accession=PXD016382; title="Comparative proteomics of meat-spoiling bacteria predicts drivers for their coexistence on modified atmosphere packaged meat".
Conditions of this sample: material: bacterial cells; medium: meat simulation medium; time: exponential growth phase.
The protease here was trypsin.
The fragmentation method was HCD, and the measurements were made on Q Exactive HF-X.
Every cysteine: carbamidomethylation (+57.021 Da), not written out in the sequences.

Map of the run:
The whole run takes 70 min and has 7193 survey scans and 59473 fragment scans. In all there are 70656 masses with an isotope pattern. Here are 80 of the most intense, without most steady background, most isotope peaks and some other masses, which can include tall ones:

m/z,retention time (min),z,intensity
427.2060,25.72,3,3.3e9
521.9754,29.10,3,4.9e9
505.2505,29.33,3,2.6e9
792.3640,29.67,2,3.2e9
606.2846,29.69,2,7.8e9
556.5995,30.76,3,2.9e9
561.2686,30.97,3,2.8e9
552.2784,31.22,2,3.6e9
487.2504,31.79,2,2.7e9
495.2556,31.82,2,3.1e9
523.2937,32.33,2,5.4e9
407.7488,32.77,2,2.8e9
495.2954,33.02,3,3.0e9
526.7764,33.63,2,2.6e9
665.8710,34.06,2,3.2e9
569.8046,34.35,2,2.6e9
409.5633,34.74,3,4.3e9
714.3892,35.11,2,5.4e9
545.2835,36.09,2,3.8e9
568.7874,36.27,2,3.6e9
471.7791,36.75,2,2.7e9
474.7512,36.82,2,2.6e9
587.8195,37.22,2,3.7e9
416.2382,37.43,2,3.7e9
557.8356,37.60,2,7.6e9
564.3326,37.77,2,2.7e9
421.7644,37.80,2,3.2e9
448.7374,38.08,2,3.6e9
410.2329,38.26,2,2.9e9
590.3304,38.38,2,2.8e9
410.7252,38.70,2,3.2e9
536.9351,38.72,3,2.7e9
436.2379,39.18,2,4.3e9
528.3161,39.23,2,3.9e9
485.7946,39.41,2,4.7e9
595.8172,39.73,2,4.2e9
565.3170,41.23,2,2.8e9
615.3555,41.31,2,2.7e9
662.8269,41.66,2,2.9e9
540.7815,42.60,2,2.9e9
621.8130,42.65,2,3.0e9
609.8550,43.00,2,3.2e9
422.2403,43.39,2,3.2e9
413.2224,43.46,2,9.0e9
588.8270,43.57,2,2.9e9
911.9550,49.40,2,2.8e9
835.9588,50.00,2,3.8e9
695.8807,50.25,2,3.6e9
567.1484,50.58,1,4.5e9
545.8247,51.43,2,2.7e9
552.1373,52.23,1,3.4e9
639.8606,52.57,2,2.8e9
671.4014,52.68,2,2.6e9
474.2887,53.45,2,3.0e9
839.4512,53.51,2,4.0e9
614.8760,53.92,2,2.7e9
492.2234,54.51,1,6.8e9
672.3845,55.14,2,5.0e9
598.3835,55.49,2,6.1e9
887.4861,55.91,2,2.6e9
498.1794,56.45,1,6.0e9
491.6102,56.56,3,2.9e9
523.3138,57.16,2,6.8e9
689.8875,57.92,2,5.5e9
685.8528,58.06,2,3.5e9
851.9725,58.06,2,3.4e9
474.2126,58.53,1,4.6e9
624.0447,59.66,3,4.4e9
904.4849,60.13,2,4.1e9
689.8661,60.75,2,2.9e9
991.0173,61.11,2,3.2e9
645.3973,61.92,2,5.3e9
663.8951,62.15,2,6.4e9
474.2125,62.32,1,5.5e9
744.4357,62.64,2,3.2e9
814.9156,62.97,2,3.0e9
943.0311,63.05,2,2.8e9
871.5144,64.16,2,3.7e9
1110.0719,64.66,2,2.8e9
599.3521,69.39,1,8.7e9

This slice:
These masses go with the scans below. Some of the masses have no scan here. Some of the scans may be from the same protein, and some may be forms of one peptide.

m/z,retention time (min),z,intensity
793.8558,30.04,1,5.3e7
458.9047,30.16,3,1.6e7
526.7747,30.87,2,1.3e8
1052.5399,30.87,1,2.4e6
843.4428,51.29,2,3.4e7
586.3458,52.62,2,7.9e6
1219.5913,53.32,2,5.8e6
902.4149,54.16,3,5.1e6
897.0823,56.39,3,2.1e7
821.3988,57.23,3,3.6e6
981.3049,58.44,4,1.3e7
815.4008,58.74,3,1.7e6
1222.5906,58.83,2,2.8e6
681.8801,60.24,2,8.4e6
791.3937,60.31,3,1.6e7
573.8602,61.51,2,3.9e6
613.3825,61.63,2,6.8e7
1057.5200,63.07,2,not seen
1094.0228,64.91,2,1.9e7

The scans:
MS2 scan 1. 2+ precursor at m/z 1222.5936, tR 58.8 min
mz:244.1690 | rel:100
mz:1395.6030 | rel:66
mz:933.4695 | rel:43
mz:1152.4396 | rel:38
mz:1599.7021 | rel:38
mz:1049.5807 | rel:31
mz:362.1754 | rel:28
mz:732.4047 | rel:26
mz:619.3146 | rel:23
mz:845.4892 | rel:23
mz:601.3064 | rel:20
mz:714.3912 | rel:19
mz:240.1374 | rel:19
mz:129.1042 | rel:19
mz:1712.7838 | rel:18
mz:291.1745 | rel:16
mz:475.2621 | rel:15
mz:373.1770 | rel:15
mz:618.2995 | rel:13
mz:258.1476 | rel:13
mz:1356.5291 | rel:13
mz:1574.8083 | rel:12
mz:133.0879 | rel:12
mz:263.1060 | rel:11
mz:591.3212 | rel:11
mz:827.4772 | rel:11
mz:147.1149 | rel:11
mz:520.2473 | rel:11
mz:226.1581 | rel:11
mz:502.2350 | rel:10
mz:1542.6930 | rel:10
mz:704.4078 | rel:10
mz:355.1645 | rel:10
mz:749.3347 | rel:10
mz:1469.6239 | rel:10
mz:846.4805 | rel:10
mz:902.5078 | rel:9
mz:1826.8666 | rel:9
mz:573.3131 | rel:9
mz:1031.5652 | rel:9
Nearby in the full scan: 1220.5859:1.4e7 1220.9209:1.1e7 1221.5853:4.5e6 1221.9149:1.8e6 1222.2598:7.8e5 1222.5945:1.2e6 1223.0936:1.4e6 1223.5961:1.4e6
What each peak is: 147.1149 (y1) | 244.1690 (y2) | 618.2995 (y5) | 1395.6030 (y11) | 1599.7021 (y13) | 1712.7838 (y14) | 258.1476 (b2) | 373.1770 (b3) | 520.2473 (b4) | 619.3146 (b5) | 732.4047 (b6) | 845.4892 (b7) | 902.5078 (b8) | 1049.5807 (b9) | 129.1042 (y1-H2O) | 226.1581 (y2-H2O) | 240.1374 (b2-H2O) | 355.1645 (b3-H2O) | 502.2350 (b4-H2O) | 601.3064 (b5-H2O) | 714.3912 (b6-H2O) | 827.4772 (b7-H2O) | 1031.5652 (b9-H2O) | 591.3212 (a5) | 704.4078 (a6) | 263.1060 (internal-DF) | 362.1754 (internal-DFV) | 475.2621 (internal-DFVI)
Peptide candidates:
1. EKDFVILGFPCNQFMMQDPK | confident, 99%
Source protein: Glutathione peroxidase (CKN69_00690, A0A2R7ZY97)

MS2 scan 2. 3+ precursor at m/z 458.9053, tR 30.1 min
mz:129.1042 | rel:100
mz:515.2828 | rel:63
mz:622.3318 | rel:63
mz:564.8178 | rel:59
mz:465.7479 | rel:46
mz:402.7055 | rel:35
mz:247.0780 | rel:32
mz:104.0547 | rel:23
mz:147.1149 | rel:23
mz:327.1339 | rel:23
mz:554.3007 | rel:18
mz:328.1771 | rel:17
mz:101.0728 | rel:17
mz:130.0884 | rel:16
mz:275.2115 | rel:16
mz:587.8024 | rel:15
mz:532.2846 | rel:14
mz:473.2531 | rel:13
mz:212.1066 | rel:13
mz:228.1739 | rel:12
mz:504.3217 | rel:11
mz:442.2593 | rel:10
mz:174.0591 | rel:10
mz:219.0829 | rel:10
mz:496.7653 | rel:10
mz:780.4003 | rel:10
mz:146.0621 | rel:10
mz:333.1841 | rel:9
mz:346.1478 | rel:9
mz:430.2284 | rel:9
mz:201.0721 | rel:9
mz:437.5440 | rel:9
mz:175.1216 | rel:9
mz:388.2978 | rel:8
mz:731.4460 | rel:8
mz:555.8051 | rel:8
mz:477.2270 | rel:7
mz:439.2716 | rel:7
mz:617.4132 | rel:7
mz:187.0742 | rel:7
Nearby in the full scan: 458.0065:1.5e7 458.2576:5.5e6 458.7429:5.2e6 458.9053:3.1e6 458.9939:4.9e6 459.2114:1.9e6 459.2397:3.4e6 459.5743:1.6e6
What each peak is: 175.1216 (y1) | 473.2531 (y5) | 430.2284 (y8(2+)) | 465.7479 (y9(2+)) | 515.2828 (y10(2+)) | 564.8178 (y11(2+)) | 622.3318 (y12(2+)) | 247.0780 (b2) | 346.1478 (b3) | 219.0829 (a2) | 212.1066 (internal-PGG) | 104.0547 (imm. M)
Peptide candidates:
1. MDVVATREPGGSR | confident, 98%
Source protein: Thymidylate kinase (tmk, A0A2R8A406)

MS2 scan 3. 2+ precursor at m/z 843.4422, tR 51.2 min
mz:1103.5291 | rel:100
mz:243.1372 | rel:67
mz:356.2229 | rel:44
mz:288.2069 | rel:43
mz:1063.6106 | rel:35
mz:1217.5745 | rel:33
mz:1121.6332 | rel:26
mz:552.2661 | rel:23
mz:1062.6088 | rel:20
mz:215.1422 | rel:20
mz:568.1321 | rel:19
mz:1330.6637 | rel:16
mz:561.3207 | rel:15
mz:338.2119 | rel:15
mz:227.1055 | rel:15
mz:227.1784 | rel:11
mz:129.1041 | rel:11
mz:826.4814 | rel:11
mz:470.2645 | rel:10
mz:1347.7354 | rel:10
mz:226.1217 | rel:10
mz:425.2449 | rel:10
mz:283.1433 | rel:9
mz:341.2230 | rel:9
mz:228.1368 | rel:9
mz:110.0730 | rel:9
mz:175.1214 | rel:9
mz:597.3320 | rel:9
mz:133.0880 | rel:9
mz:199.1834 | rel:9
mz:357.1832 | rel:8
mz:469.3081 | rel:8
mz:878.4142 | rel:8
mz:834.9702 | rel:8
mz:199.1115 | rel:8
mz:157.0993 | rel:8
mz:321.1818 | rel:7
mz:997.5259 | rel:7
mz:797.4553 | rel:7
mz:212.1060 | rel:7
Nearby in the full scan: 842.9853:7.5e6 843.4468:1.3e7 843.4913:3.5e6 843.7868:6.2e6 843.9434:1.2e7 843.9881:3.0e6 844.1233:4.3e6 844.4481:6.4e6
What each peak is: 175.1214 (y1) | 288.2069 (y2) | 878.4142 (y7) | 1103.5291 (y9) | 552.2661 (y9(2+)) | 1217.5745 (y10) | 1330.6637 (y11) | 243.1372 (b2) | 356.2229 (b3) | 469.3081 (b4) | 338.2119 (b3-H2O) | 215.1422 (a2) | 212.1060 (internal-NP) | 226.1217 (internal-PQ) | 228.1368 (internal-LN) | 341.2230 (internal-ILN)
Peptide candidates:
1. ELILNPQNTEMDIR | confident, 99%
Source protein: Thymidylate kinase (tmk, A0A2R8A406)
Likely co-fragmented peptide: ILHTLTNM(ox)GPSPEPNLTVLYSSK/3 at m/z 843.45, with 227.1784 (b2) | 321.1818 (y3) | 597.3320 (y5) | 797.4553 (y7) | 997.5259 (b9) | 1121.6332 (y10) | 1347.7354 (y12)

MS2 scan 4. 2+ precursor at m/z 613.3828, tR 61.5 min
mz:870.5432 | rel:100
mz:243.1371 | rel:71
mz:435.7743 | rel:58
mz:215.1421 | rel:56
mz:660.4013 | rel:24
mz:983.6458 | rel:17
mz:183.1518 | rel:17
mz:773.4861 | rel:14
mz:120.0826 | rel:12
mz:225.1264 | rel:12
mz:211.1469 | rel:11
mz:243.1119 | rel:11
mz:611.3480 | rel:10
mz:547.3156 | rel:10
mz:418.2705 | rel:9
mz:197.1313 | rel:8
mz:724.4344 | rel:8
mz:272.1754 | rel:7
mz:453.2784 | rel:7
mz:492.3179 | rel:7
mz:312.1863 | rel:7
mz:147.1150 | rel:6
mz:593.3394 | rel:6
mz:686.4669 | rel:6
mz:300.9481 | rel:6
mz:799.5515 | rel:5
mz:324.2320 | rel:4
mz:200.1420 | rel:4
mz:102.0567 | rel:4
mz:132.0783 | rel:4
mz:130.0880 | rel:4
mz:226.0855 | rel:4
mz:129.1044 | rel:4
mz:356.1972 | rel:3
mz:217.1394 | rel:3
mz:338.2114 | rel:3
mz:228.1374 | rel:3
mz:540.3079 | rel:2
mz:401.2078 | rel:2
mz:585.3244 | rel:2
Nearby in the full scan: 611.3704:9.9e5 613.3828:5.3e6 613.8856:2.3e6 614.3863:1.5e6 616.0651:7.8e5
What each peak is: 147.1150 (y1) | 418.2705 (y4) | 547.3156 (y5) | 660.4013 (y6) | 773.4861 (y7) | 870.5432 (y8) | 435.7743 (y8(2+)) | 492.3179 (y9(2+)) | 243.1371 (b2) | 453.2784 (b4) | 129.1044 (y1-H2O) | 130.0880 (y1-NH3) | 225.1264 (b2-H2O) | 338.2114 (b3-H2O) | 102.0567 (a1) | 215.1421 (a2) | 183.1518 (internal-LP-CO) | 211.1469 (internal-LP) | 324.2320 (internal-LLP) | 401.2078 (internal-LESA) | 540.3079 (internal-PLLES) | 611.3480 (internal-PLLESA)
Peptide candidates:
1. ELLPLLESAIK | confident, 99%
Source protein: Thymidylate kinase (tmk, A0A2R8A406)

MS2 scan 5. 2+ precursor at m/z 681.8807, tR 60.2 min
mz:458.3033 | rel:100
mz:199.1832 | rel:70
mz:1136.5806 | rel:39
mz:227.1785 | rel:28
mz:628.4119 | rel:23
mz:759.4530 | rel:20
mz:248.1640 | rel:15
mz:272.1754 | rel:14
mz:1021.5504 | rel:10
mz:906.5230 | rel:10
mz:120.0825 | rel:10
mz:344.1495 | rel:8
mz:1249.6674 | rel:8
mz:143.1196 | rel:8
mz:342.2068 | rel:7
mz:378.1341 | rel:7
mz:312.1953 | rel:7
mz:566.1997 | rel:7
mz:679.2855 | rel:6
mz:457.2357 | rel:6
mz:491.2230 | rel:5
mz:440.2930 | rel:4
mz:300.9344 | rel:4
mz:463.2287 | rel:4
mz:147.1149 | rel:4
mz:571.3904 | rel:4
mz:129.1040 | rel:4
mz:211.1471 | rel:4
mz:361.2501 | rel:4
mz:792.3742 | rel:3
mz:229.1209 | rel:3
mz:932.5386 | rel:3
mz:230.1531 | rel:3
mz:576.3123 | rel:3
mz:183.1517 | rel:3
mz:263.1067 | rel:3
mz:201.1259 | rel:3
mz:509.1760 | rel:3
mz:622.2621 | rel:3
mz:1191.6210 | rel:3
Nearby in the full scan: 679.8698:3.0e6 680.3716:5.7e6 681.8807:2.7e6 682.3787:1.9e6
What each peak is: 147.1149 (y1) | 248.1640 (y2) | 361.2501 (y3) | 458.3033 (y4) | 571.3904 (y5) | 628.4119 (y6) | 759.4530 (y7) | 906.5230 (y8) | 1021.5504 (y9) | 1136.5806 (y10) | 1249.6674 (y11) | 227.1785 (b2) | 342.2068 (b3) | 457.2357 (b4) | 792.3742 (b7) | 129.1040 (y1-H2O) | 230.1531 (y2-H2O) | 440.2930 (y4-H2O) | 199.1832 (a2) | 183.1517 (internal-IP-CO) | 201.1259 (internal-LD-CO) | 211.1471 (internal-IP) | 229.1209 (internal-LD) | 263.1067 (internal-DF) | 312.1953 (internal-PLT) | 344.1495 (internal-LDD) | 378.1341 (internal-DDF) | 491.2230 (internal-LDDF) | 509.1760 (internal-DDFM) | 120.0825 (imm. F)
Peptide candidates:
1. ILDDFMGIPLTK | confident, 99%
Source protein: Bacterial membrane protein YfhO (CKN69_00060, A0A7Z8D0X4)

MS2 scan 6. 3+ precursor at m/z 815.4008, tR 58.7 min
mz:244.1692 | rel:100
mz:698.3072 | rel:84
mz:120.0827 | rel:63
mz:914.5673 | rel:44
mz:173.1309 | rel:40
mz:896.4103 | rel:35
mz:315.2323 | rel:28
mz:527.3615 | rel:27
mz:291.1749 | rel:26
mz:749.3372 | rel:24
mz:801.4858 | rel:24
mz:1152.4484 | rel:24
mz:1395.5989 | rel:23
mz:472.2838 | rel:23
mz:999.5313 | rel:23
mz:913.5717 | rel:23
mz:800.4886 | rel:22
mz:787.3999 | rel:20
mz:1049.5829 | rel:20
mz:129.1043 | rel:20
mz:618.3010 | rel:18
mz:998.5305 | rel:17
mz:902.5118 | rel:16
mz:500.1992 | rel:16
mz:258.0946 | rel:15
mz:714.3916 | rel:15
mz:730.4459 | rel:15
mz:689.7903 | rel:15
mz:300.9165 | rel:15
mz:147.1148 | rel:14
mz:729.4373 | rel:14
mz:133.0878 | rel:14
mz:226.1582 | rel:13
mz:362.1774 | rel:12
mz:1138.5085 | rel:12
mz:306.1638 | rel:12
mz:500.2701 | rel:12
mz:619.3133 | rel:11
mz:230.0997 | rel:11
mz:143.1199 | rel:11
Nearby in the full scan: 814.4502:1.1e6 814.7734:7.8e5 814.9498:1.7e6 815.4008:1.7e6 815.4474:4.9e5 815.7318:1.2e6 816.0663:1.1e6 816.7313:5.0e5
Same neutral mass as scan 1, at another charge and at about the same time. Recurring here: scan 1's b5, b8, b9, y1, y2, y5 and y11.
What each peak is: 147.1148 (y1) | 244.1692 (y2) | 618.3010 (y5) | 749.3372 (y6) | 896.4103 (y7) | 1138.5085 (y9) | 1395.5989 (y11) | 698.3072 (y11(2+)) | 619.3133 (b5) | 902.5118 (b8) | 1049.5829 (b9) | 129.1043 (y1-H2O) | 226.1582 (y2-H2O) | 689.7903 (y11-NH3(2+)) | 714.3916 (b6-H2O) | 230.0997 (internal-PC-CO) | 258.0946 (internal-PC) | 362.1774 (internal-DFV) | 500.1992 (internal-PCNQ) | 120.0827 (imm. F)
Peptide candidates:
1. EKDFVILGFPCNQFMMQDPK | fairly confident, 90%
Source protein: Glutathione peroxidase (CKN69_00690, A0A2R7ZY97)

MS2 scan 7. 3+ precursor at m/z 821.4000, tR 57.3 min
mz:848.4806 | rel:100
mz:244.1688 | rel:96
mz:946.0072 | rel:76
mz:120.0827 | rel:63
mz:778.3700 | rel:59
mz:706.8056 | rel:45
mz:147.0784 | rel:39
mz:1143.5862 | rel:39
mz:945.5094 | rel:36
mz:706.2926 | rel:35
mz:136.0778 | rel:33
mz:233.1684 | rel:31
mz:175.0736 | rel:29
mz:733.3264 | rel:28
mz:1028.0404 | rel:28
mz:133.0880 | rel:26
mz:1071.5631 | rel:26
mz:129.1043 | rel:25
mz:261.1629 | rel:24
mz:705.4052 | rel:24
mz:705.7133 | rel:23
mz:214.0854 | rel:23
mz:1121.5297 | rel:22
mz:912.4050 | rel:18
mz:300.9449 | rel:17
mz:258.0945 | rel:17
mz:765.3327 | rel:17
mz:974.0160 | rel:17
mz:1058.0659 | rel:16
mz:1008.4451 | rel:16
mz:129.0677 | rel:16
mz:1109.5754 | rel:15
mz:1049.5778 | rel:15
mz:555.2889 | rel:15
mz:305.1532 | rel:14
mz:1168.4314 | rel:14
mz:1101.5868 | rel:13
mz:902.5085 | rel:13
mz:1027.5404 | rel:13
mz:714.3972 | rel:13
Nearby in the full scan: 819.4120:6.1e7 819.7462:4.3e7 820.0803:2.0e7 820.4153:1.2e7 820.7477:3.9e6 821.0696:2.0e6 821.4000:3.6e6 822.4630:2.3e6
What each peak is: 244.1688 (y2) | 765.3327 (y6) | 912.4050 (y7) | 706.2926 (y11(2+)) | 902.5085 (b8) | 1049.5778 (b9) | 129.1043 (y1-H2O) | 714.3972 (b6-H2O) | 120.0827 (imm. F)
Peptide candidates:
1. EKDFVILGFPCNQFMM(ox)QDPK picked at isotope +2 | tentative, 50%
2. EKDFVILGFPCNQFM(ox)MQDPK picked at isotope +2 | doubtful, 35%
Source protein: Glutathione peroxidase (CKN69_00690, A0A2R7ZY97)

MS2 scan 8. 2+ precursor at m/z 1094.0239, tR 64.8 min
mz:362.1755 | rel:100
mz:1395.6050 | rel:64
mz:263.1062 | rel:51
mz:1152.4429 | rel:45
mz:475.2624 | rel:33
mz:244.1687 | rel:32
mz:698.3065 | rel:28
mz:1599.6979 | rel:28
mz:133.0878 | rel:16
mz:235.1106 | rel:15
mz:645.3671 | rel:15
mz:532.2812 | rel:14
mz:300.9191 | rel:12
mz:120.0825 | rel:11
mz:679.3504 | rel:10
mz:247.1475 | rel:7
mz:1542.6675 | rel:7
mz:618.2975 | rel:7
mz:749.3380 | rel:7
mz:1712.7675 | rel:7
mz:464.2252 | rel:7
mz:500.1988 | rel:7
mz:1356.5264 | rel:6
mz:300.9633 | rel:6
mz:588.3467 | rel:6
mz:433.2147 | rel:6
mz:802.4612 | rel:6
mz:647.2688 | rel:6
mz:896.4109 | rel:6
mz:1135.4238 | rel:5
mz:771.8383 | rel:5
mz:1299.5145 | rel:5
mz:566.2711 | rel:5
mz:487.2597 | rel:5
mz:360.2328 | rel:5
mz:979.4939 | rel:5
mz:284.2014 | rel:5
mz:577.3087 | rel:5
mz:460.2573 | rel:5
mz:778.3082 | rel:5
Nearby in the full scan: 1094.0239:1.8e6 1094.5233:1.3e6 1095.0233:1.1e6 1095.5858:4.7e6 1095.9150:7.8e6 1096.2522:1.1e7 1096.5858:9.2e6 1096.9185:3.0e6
Relative to scan 1, this peptide measures about 257.14 Da lighter. Shared peaks include that scan's y2, y5, y11, y13 and y14. Shifted by that mass: scan 1's b4 to 263.1062 (b2 here), b5 to 362.1755 (b3 here), b6 to 475.2624 (b4 here), b7 to 588.3467 (b5 here), b8 to 645.3671 (b6 here).
What each peak is: 244.1687 (y2) | 487.2597 (y4) | 618.2975 (y5) | 749.3380 (y6) | 896.4109 (y7) | 1395.6050 (y11) | 698.3065 (y11(2+)) | 1542.6675 (y12) | 771.8383 (y12(2+)) | 1599.6979 (y13) | 1712.7675 (y14) | 263.1062 (b2) | 362.1755 (b3) | 475.2624 (b4) | 588.3467 (b5) | 645.3671 (b6) | 235.1106 (a2) | 247.1475 (internal-FV) | 284.2014 (internal-ILG) | 360.2328 (internal-FVI) | 500.1988 (internal-PCNQ) | 647.2688 (internal-PCNQF) | 778.3082 (internal-PCNQFM) | 120.0825 (imm. F)
Peptide candidates:
1. DFVILGFPCNQFMMQDPK | confident, 99%
Source protein: Glutathione peroxidase (CKN69_00690, A0A2R7ZY97)

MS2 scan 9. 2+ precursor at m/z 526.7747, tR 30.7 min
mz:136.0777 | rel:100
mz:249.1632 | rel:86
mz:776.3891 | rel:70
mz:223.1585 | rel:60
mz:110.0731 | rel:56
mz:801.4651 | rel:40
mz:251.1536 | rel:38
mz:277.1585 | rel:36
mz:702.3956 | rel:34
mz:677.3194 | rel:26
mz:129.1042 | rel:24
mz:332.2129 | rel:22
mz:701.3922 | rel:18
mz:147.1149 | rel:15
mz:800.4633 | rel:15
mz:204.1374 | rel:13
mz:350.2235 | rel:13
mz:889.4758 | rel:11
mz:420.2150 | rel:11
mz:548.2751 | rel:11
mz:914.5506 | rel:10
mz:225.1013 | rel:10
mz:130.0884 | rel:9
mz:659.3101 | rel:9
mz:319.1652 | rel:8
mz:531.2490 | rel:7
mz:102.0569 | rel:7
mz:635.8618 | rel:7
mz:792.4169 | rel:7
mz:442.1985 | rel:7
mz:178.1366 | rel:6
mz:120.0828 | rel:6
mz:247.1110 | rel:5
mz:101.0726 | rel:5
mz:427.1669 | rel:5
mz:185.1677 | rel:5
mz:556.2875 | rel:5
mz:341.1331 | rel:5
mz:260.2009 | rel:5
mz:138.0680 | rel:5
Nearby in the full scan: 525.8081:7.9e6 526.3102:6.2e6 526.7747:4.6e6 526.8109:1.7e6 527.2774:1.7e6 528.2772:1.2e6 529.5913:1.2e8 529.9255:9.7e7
What each peak is: 147.1149 (y1) | 204.1374 (y2) | 319.1652 (y3) | 420.2150 (y4) | 548.2751 (y5) | 677.3194 (y6) | 776.3891 (y7) | 889.4758 (y8) | 277.1585 (b2) | 129.1042 (y1-H2O) | 130.0884 (y1-NH3) | 531.2490 (y5-NH3) | 659.3101 (y6-H2O) | 249.1632 (a2) | 101.0726 (imm. Q) | 102.0569 (imm. E) | 136.0777 (imm. Y)
Peptide candidates:
1. YLVEQTDGK | confident, 99%
Source protein: Glutathione peroxidase (CKN69_00690, A0A2R7ZY97)

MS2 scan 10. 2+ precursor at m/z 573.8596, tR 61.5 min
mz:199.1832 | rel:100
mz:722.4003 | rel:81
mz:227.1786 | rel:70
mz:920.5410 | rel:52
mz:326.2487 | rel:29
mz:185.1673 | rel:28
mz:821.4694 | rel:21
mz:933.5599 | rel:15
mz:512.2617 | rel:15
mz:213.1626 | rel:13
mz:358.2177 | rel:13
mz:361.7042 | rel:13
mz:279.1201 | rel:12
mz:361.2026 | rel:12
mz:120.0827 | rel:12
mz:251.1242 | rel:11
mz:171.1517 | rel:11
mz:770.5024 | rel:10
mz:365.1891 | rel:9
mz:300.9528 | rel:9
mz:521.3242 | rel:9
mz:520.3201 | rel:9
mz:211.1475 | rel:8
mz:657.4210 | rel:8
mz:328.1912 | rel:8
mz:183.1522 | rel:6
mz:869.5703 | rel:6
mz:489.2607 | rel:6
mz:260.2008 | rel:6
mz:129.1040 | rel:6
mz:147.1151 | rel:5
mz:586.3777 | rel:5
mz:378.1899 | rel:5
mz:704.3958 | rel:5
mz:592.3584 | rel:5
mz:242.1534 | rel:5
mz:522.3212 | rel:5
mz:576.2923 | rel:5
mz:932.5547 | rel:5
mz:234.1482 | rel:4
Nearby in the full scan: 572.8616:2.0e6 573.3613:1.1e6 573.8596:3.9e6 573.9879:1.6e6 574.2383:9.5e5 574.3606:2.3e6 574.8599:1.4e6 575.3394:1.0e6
What each peak is: 147.1151 (y1) | 234.1482 (y2) | 365.1891 (y3) | 512.2617 (y4) | 722.4003 (y6) | 361.7042 (y6(2+)) | 821.4694 (y7) | 920.5410 (y8) | 227.1786 (b2) | 326.2487 (b3) | 129.1040 (y1-H2O) | 704.3958 (y6-H2O) | 199.1832 (a2) | 183.1522 (internal-PI-CO) | 185.1673 (internal-IV-CO) | 211.1475 (internal-PI) | 213.1626 (internal-IV) | 251.1242 (internal-FM-CO) | 279.1201 (internal-FM) | 358.2177 (internal-PIF) | 489.2607 (internal-PIFM) | 576.2923 (internal-PIFMS) | 120.0827 (imm. F)
Peptide candidates:
1. LIVVPIFMSK | confident, 99%
Source protein: Bacterial membrane protein YfhO (CKN69_00060, A0A7Z8D0X4)

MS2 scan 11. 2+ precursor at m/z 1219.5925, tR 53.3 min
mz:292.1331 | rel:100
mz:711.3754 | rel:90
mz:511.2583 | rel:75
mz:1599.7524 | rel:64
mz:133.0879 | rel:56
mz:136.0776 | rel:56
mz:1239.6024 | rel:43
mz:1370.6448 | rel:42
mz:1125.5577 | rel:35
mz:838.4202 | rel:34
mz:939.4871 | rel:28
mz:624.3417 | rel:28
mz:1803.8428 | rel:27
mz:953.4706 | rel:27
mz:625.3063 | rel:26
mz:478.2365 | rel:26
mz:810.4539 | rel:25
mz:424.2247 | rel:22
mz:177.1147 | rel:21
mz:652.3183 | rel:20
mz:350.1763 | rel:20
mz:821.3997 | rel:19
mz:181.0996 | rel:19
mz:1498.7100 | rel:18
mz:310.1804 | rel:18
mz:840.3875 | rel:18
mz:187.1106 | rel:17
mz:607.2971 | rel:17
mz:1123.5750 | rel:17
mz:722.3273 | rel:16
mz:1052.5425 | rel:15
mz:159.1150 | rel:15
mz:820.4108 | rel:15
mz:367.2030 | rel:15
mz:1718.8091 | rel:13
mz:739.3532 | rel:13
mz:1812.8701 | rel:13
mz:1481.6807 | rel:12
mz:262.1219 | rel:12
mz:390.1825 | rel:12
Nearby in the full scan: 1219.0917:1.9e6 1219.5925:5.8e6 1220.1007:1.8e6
What each peak is: 310.1804 (y2) | 424.2247 (y3) | 511.2583 (y4) | 624.3417 (y5) | 711.3754 (y6) | 810.4539 (y7) | 939.4871 (y8) | 1125.5577 (y10) | 1239.6024 (y11) | 1370.6448 (y12) | 1498.7100 (y13) | 1599.7524 (y14) | 1812.8701 (y16) | 187.1106 (b2) | 350.1763 (b3) | 478.2365 (b4) | 625.3063 (b5) | 739.3532 (b6) | 838.4202 (b7) | 1481.6807 (y13-NH3) | 607.2971 (b5-H2O) | 722.3273 (b6-NH3) | 820.4108 (b7-H2O) | 821.3997 (b7-NH3) | 159.1150 (a2) | 262.1219 (internal-FN) | 292.1331 (internal-YQ) | 390.1825 (internal-QFN) | 136.0776 (imm. Y)
Peptide candidates:
1. SVYQFNVTQMNGEEVSLSNYK picked at isotope +1 | confident, 99%
Source protein: Glutathione peroxidase (CKN69_00690, A0A2R7ZY97)

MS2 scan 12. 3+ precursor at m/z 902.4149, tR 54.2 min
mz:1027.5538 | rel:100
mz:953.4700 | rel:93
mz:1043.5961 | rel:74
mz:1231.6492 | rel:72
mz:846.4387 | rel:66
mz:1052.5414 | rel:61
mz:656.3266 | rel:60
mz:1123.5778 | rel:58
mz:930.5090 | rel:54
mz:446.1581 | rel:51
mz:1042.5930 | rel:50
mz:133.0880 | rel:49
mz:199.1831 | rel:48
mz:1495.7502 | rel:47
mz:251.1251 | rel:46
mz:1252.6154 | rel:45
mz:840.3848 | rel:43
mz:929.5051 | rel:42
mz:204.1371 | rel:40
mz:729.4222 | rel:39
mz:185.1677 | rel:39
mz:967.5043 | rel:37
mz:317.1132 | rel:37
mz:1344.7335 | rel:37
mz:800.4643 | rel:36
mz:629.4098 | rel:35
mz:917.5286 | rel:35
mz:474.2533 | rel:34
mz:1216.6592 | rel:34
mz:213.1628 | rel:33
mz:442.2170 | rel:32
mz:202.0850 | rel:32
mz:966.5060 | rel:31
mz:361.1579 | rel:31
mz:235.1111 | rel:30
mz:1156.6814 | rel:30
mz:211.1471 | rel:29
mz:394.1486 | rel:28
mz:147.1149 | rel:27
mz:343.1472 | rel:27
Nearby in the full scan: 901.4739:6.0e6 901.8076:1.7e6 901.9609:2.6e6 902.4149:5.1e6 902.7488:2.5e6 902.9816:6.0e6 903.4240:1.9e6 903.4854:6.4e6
What each peak is: 147.1149 (y1) | 656.3266 (y5) | 202.0850 (b2) | 317.1132 (b3) | 446.1581 (b4)
Peptide candidates:
1. SNDEIMEFCQLNYGVTFPM(ox)HQK picked at isotope +1 | tentative, 55%
Source protein: Glutathione peroxidase (CKN69_00690, A0A2R7ZY97), if the peptide is right

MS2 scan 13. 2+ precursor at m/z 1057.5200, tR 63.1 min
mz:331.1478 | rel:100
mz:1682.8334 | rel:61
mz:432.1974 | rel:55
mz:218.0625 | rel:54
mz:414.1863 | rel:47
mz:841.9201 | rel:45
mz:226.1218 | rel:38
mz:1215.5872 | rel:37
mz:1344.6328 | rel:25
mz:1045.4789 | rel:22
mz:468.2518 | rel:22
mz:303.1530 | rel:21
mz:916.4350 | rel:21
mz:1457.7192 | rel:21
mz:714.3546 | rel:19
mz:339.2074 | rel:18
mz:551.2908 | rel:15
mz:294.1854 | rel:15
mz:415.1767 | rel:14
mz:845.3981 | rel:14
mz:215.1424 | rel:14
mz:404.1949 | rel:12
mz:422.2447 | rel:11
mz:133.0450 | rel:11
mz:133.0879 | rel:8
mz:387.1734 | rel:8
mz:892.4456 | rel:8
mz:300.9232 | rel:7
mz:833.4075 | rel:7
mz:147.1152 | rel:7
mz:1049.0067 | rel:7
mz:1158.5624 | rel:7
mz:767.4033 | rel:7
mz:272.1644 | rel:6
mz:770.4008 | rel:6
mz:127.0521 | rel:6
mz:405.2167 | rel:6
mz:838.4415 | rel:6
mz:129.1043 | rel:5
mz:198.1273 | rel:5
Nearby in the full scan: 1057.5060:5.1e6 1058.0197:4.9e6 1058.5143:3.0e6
What each peak is: 147.1152 (y1) | 294.1854 (y2) | 422.2447 (y3) | 551.2908 (y4) | 714.3546 (y5) | 845.3981 (y6) | 916.4350 (y7) | 1045.4789 (y8) | 1158.5624 (y9) | 1215.5872 (y10) | 1344.6328 (y11) | 1457.7192 (y12) | 1682.8334 (y14) | 841.9201 (y14(2+)) | 892.4456 (y15(2+)) | 218.0625 (b2) | 331.1478 (b3) | 432.1974 (b4) | 770.4008 (b7) | 129.1043 (y1-H2O) | 405.2167 (y3-NH3) | 833.4075 (y14-NH3(2+)) | 414.1863 (b4-H2O) | 133.0450 (a1) | 303.1530 (a3) | 1049.0067 (precursor-NH3(2+)) | 198.1273 (internal-PQ-CO) | 215.1424 (internal-LT) | 226.1218 (internal-PQ) | 272.1644 (internal-GLT) | 339.2074 (internal-PQL) | 468.2518 (internal-PQLE)
Peptide candidates:
1. CGLTPQLEGLEAMYEQFK | confident, 99%
Source protein: Glutathione peroxidase (CKN69_00690, A0A2R7ZY97)

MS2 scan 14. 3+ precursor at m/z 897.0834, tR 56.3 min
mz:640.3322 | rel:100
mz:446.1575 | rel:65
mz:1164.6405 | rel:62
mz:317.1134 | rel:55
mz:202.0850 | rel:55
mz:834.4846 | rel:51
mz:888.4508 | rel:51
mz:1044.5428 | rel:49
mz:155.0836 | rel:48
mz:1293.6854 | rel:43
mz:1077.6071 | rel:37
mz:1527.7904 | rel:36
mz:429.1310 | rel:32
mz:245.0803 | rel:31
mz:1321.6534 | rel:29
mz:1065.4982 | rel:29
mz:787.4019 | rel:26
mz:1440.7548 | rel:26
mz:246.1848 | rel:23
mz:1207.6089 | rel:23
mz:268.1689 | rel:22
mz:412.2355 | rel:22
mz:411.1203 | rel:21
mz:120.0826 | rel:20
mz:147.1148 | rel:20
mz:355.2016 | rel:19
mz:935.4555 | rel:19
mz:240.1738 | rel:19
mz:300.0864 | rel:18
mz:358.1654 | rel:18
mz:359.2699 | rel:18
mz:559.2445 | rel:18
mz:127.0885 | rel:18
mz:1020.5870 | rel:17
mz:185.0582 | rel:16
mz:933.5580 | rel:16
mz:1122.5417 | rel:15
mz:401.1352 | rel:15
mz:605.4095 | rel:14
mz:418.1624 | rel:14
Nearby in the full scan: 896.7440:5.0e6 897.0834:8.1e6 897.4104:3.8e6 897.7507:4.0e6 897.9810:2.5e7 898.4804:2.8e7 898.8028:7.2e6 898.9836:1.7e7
What each peak is: 147.1148 (y1) | 412.2355 (y3) | 640.3322 (y5) | 787.4019 (y6) | 888.4508 (y7) | 1044.5428 (y9) | 1207.6089 (y10) | 1321.6534 (y11) | 935.4555 (y15(2+)) | 1065.4982 (y17(2+)) | 202.0850 (b2) | 317.1134 (b3) | 446.1575 (b4) | 559.2445 (b5) | 185.0582 (b2-NH3) | 300.0864 (b3-NH3) | 429.1310 (b4-NH3) | 418.1624 (a4) | 245.0803 (internal-DE) | 358.1654 (internal-DEI) | 120.0826 (imm. F)
Peptide candidates:
1. SNDEIMEFCQLNYGVTFPMHQK picked at isotope +1 | confident, 99%
Source protein: Glutathione peroxidase (CKN69_00690, A0A2R7ZY97)

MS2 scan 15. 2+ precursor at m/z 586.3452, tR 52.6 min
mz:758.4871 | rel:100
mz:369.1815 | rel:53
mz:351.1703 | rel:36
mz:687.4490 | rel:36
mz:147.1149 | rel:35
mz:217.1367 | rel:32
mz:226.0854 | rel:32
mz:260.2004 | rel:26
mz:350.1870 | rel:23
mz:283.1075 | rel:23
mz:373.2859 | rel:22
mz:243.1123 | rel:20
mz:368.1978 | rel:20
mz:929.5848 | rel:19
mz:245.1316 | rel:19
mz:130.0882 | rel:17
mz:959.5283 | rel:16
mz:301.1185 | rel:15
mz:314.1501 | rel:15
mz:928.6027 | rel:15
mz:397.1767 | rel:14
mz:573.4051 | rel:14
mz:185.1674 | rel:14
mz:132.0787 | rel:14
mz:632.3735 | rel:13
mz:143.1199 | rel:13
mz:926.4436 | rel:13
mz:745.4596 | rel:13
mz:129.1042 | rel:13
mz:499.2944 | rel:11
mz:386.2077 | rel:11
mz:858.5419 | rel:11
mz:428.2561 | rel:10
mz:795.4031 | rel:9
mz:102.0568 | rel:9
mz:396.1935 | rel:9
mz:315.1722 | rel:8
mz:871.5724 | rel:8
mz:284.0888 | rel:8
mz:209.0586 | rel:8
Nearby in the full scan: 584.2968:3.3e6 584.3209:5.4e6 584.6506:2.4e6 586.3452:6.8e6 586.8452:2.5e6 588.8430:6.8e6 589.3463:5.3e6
What each peak is: 147.1149 (y1) | 260.2004 (y2) | 632.3735 (y6) | 745.4596 (y7) | 858.5419 (y8) | 929.5848 (y9) | 243.1123 (b2) | 314.1501 (b3) | 129.1042 (y1-H2O) | 130.0882 (y1-NH3) | 226.0854 (b2-NH3)
Peptide candidates:
1. NQALLSLGDLK | confident, 99%
Source protein: Bacterial membrane protein YfhO (CKN69_00060, A0A7Z8D0X4)

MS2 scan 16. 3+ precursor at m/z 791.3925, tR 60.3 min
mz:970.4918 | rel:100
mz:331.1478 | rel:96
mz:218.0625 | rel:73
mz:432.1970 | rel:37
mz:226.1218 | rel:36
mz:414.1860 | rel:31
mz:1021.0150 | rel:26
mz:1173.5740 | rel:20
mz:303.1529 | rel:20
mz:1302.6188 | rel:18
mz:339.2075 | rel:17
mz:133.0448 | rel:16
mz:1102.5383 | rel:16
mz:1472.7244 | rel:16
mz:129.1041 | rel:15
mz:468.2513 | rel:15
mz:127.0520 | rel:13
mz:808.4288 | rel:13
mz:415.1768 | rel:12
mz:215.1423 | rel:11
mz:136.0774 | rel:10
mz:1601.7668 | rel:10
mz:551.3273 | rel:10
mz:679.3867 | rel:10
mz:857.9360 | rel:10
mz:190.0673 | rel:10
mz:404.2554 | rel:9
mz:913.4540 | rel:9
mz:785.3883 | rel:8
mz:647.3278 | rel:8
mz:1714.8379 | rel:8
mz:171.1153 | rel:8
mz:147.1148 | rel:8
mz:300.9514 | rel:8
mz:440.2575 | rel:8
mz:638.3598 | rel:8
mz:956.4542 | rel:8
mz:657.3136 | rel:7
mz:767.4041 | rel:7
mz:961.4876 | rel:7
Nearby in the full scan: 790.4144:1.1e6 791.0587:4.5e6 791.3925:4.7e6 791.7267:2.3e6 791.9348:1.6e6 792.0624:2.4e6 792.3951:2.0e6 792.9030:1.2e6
What each peak is: 147.1148 (y1) | 404.2554 (y3) | 551.3273 (y4) | 679.3867 (y5) | 808.4288 (y6) | 1102.5383 (y8) | 1173.5740 (y9) | 1302.6188 (y10) | 1472.7244 (y12) | 1601.7668 (y13) | 1714.8379 (y14) | 857.9360 (y14(2+)) | 970.4918 (y16(2+)) | 1021.0150 (y17(2+)) | 218.0625 (b2) | 331.1478 (b3) | 432.1970 (b4) | 657.3136 (b6) | 956.4542 (b9) | 129.1041 (y1-H2O) | 913.4540 (y15-NH3(2+)) | 961.4876 (y16-H2O(2+)) | 414.1860 (b4-H2O) | 133.0448 (a1) | 190.0673 (a2) | 303.1529 (a3) | 785.3883 (precursor-NH3(3+)) | 171.1153 (internal-GL) | 215.1423 (internal-LT) | 226.1218 (internal-PQ) | 339.2075 (internal-PQL) | 440.2575 (internal-LTPQ) | 468.2513 (internal-PQLE) | 638.3598 (internal-PQLEGL) | 136.0774 (imm. Y)
Peptide candidates:
1. CGLTPQLEGLEAMYEQFKEK picked at isotope +1 | confident, 99%
Source protein: Glutathione peroxidase (CKN69_00690, A0A2R7ZY97)

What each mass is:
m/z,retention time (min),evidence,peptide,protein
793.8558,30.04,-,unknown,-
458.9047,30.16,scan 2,MDVVATREPGGSR,tmk
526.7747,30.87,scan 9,YLVEQTDGK,Glutathione peroxidase (A0A2R7ZY97)
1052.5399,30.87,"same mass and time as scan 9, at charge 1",YLVEQTDGK,Glutathione peroxidase (A0A2R7ZY97)
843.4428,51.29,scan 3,ELILNPQNTEMDIR,tmk
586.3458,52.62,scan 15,NQALLSLGDLK,Bacterial membrane protein YfhO (A0A7Z8D0X4)
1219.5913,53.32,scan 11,SVYQFNVTQMNGEEVSLSNYK picked at isotope +1,Glutathione peroxidase (A0A2R7ZY97)
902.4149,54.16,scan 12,SNDEIMEFCQLNYGVTFPM(ox)HQK picked at isotope +1 (uncertain),"Glutathione peroxidase (A0A2R7ZY97), if the peptide is right"
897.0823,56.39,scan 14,SNDEIMEFCQLNYGVTFPMHQK picked at isotope +1,Glutathione peroxidase (A0A2R7ZY97)
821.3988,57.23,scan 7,EKDFVILGFPCNQFMM(ox)QDPK picked at isotope +2 (site uncertain),Glutathione peroxidase (A0A2R7ZY97)
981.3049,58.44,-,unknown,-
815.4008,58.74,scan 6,EKDFVILGFPCNQFMMQDPK,Glutathione peroxidase (A0A2R7ZY97)
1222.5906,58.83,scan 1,EKDFVILGFPCNQFMMQDPK,Glutathione peroxidase (A0A2R7ZY97)
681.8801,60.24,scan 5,ILDDFMGIPLTK,Bacterial membrane protein YfhO (A0A7Z8D0X4)
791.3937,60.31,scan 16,CGLTPQLEGLEAMYEQFKEK picked at isotope +1,Glutathione peroxidase (A0A2R7ZY97)
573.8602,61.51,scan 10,LIVVPIFMSK,Bacterial membrane protein YfhO (A0A7Z8D0X4)
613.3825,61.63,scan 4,ELLPLLESAIK,tmk
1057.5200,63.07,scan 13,CGLTPQLEGLEAMYEQFK,Glutathione peroxidase (A0A2R7ZY97)
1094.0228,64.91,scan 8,DFVILGFPCNQFMMQDPK,Glutathione peroxidase (A0A2R7ZY97)

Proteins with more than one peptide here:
- Scans 1, 6, 7, 8, 9, 11, 13, 14 and 16: 7 peptides of Glutathione peroxidase (CKN69_00690, A0A2R7ZY97). These scans cover residues 2-22, 35-94 and 108-116 of its 156 residues. Scan 12 may belong here too.
- Scans 2, 3 and 4: 3 peptides of Thymidylate kinase (tmk, A0A2R8A406). These scans cover residues 22-45 and 52-65 of its 213 residues.
- Scans 5, 10 and 15: 3 peptides of Bacterial membrane protein YfhO (CKN69_00060, A0A7Z8D0X4). These scans cover residues 22-31, 681-691 and 780-791 of its 833 residues.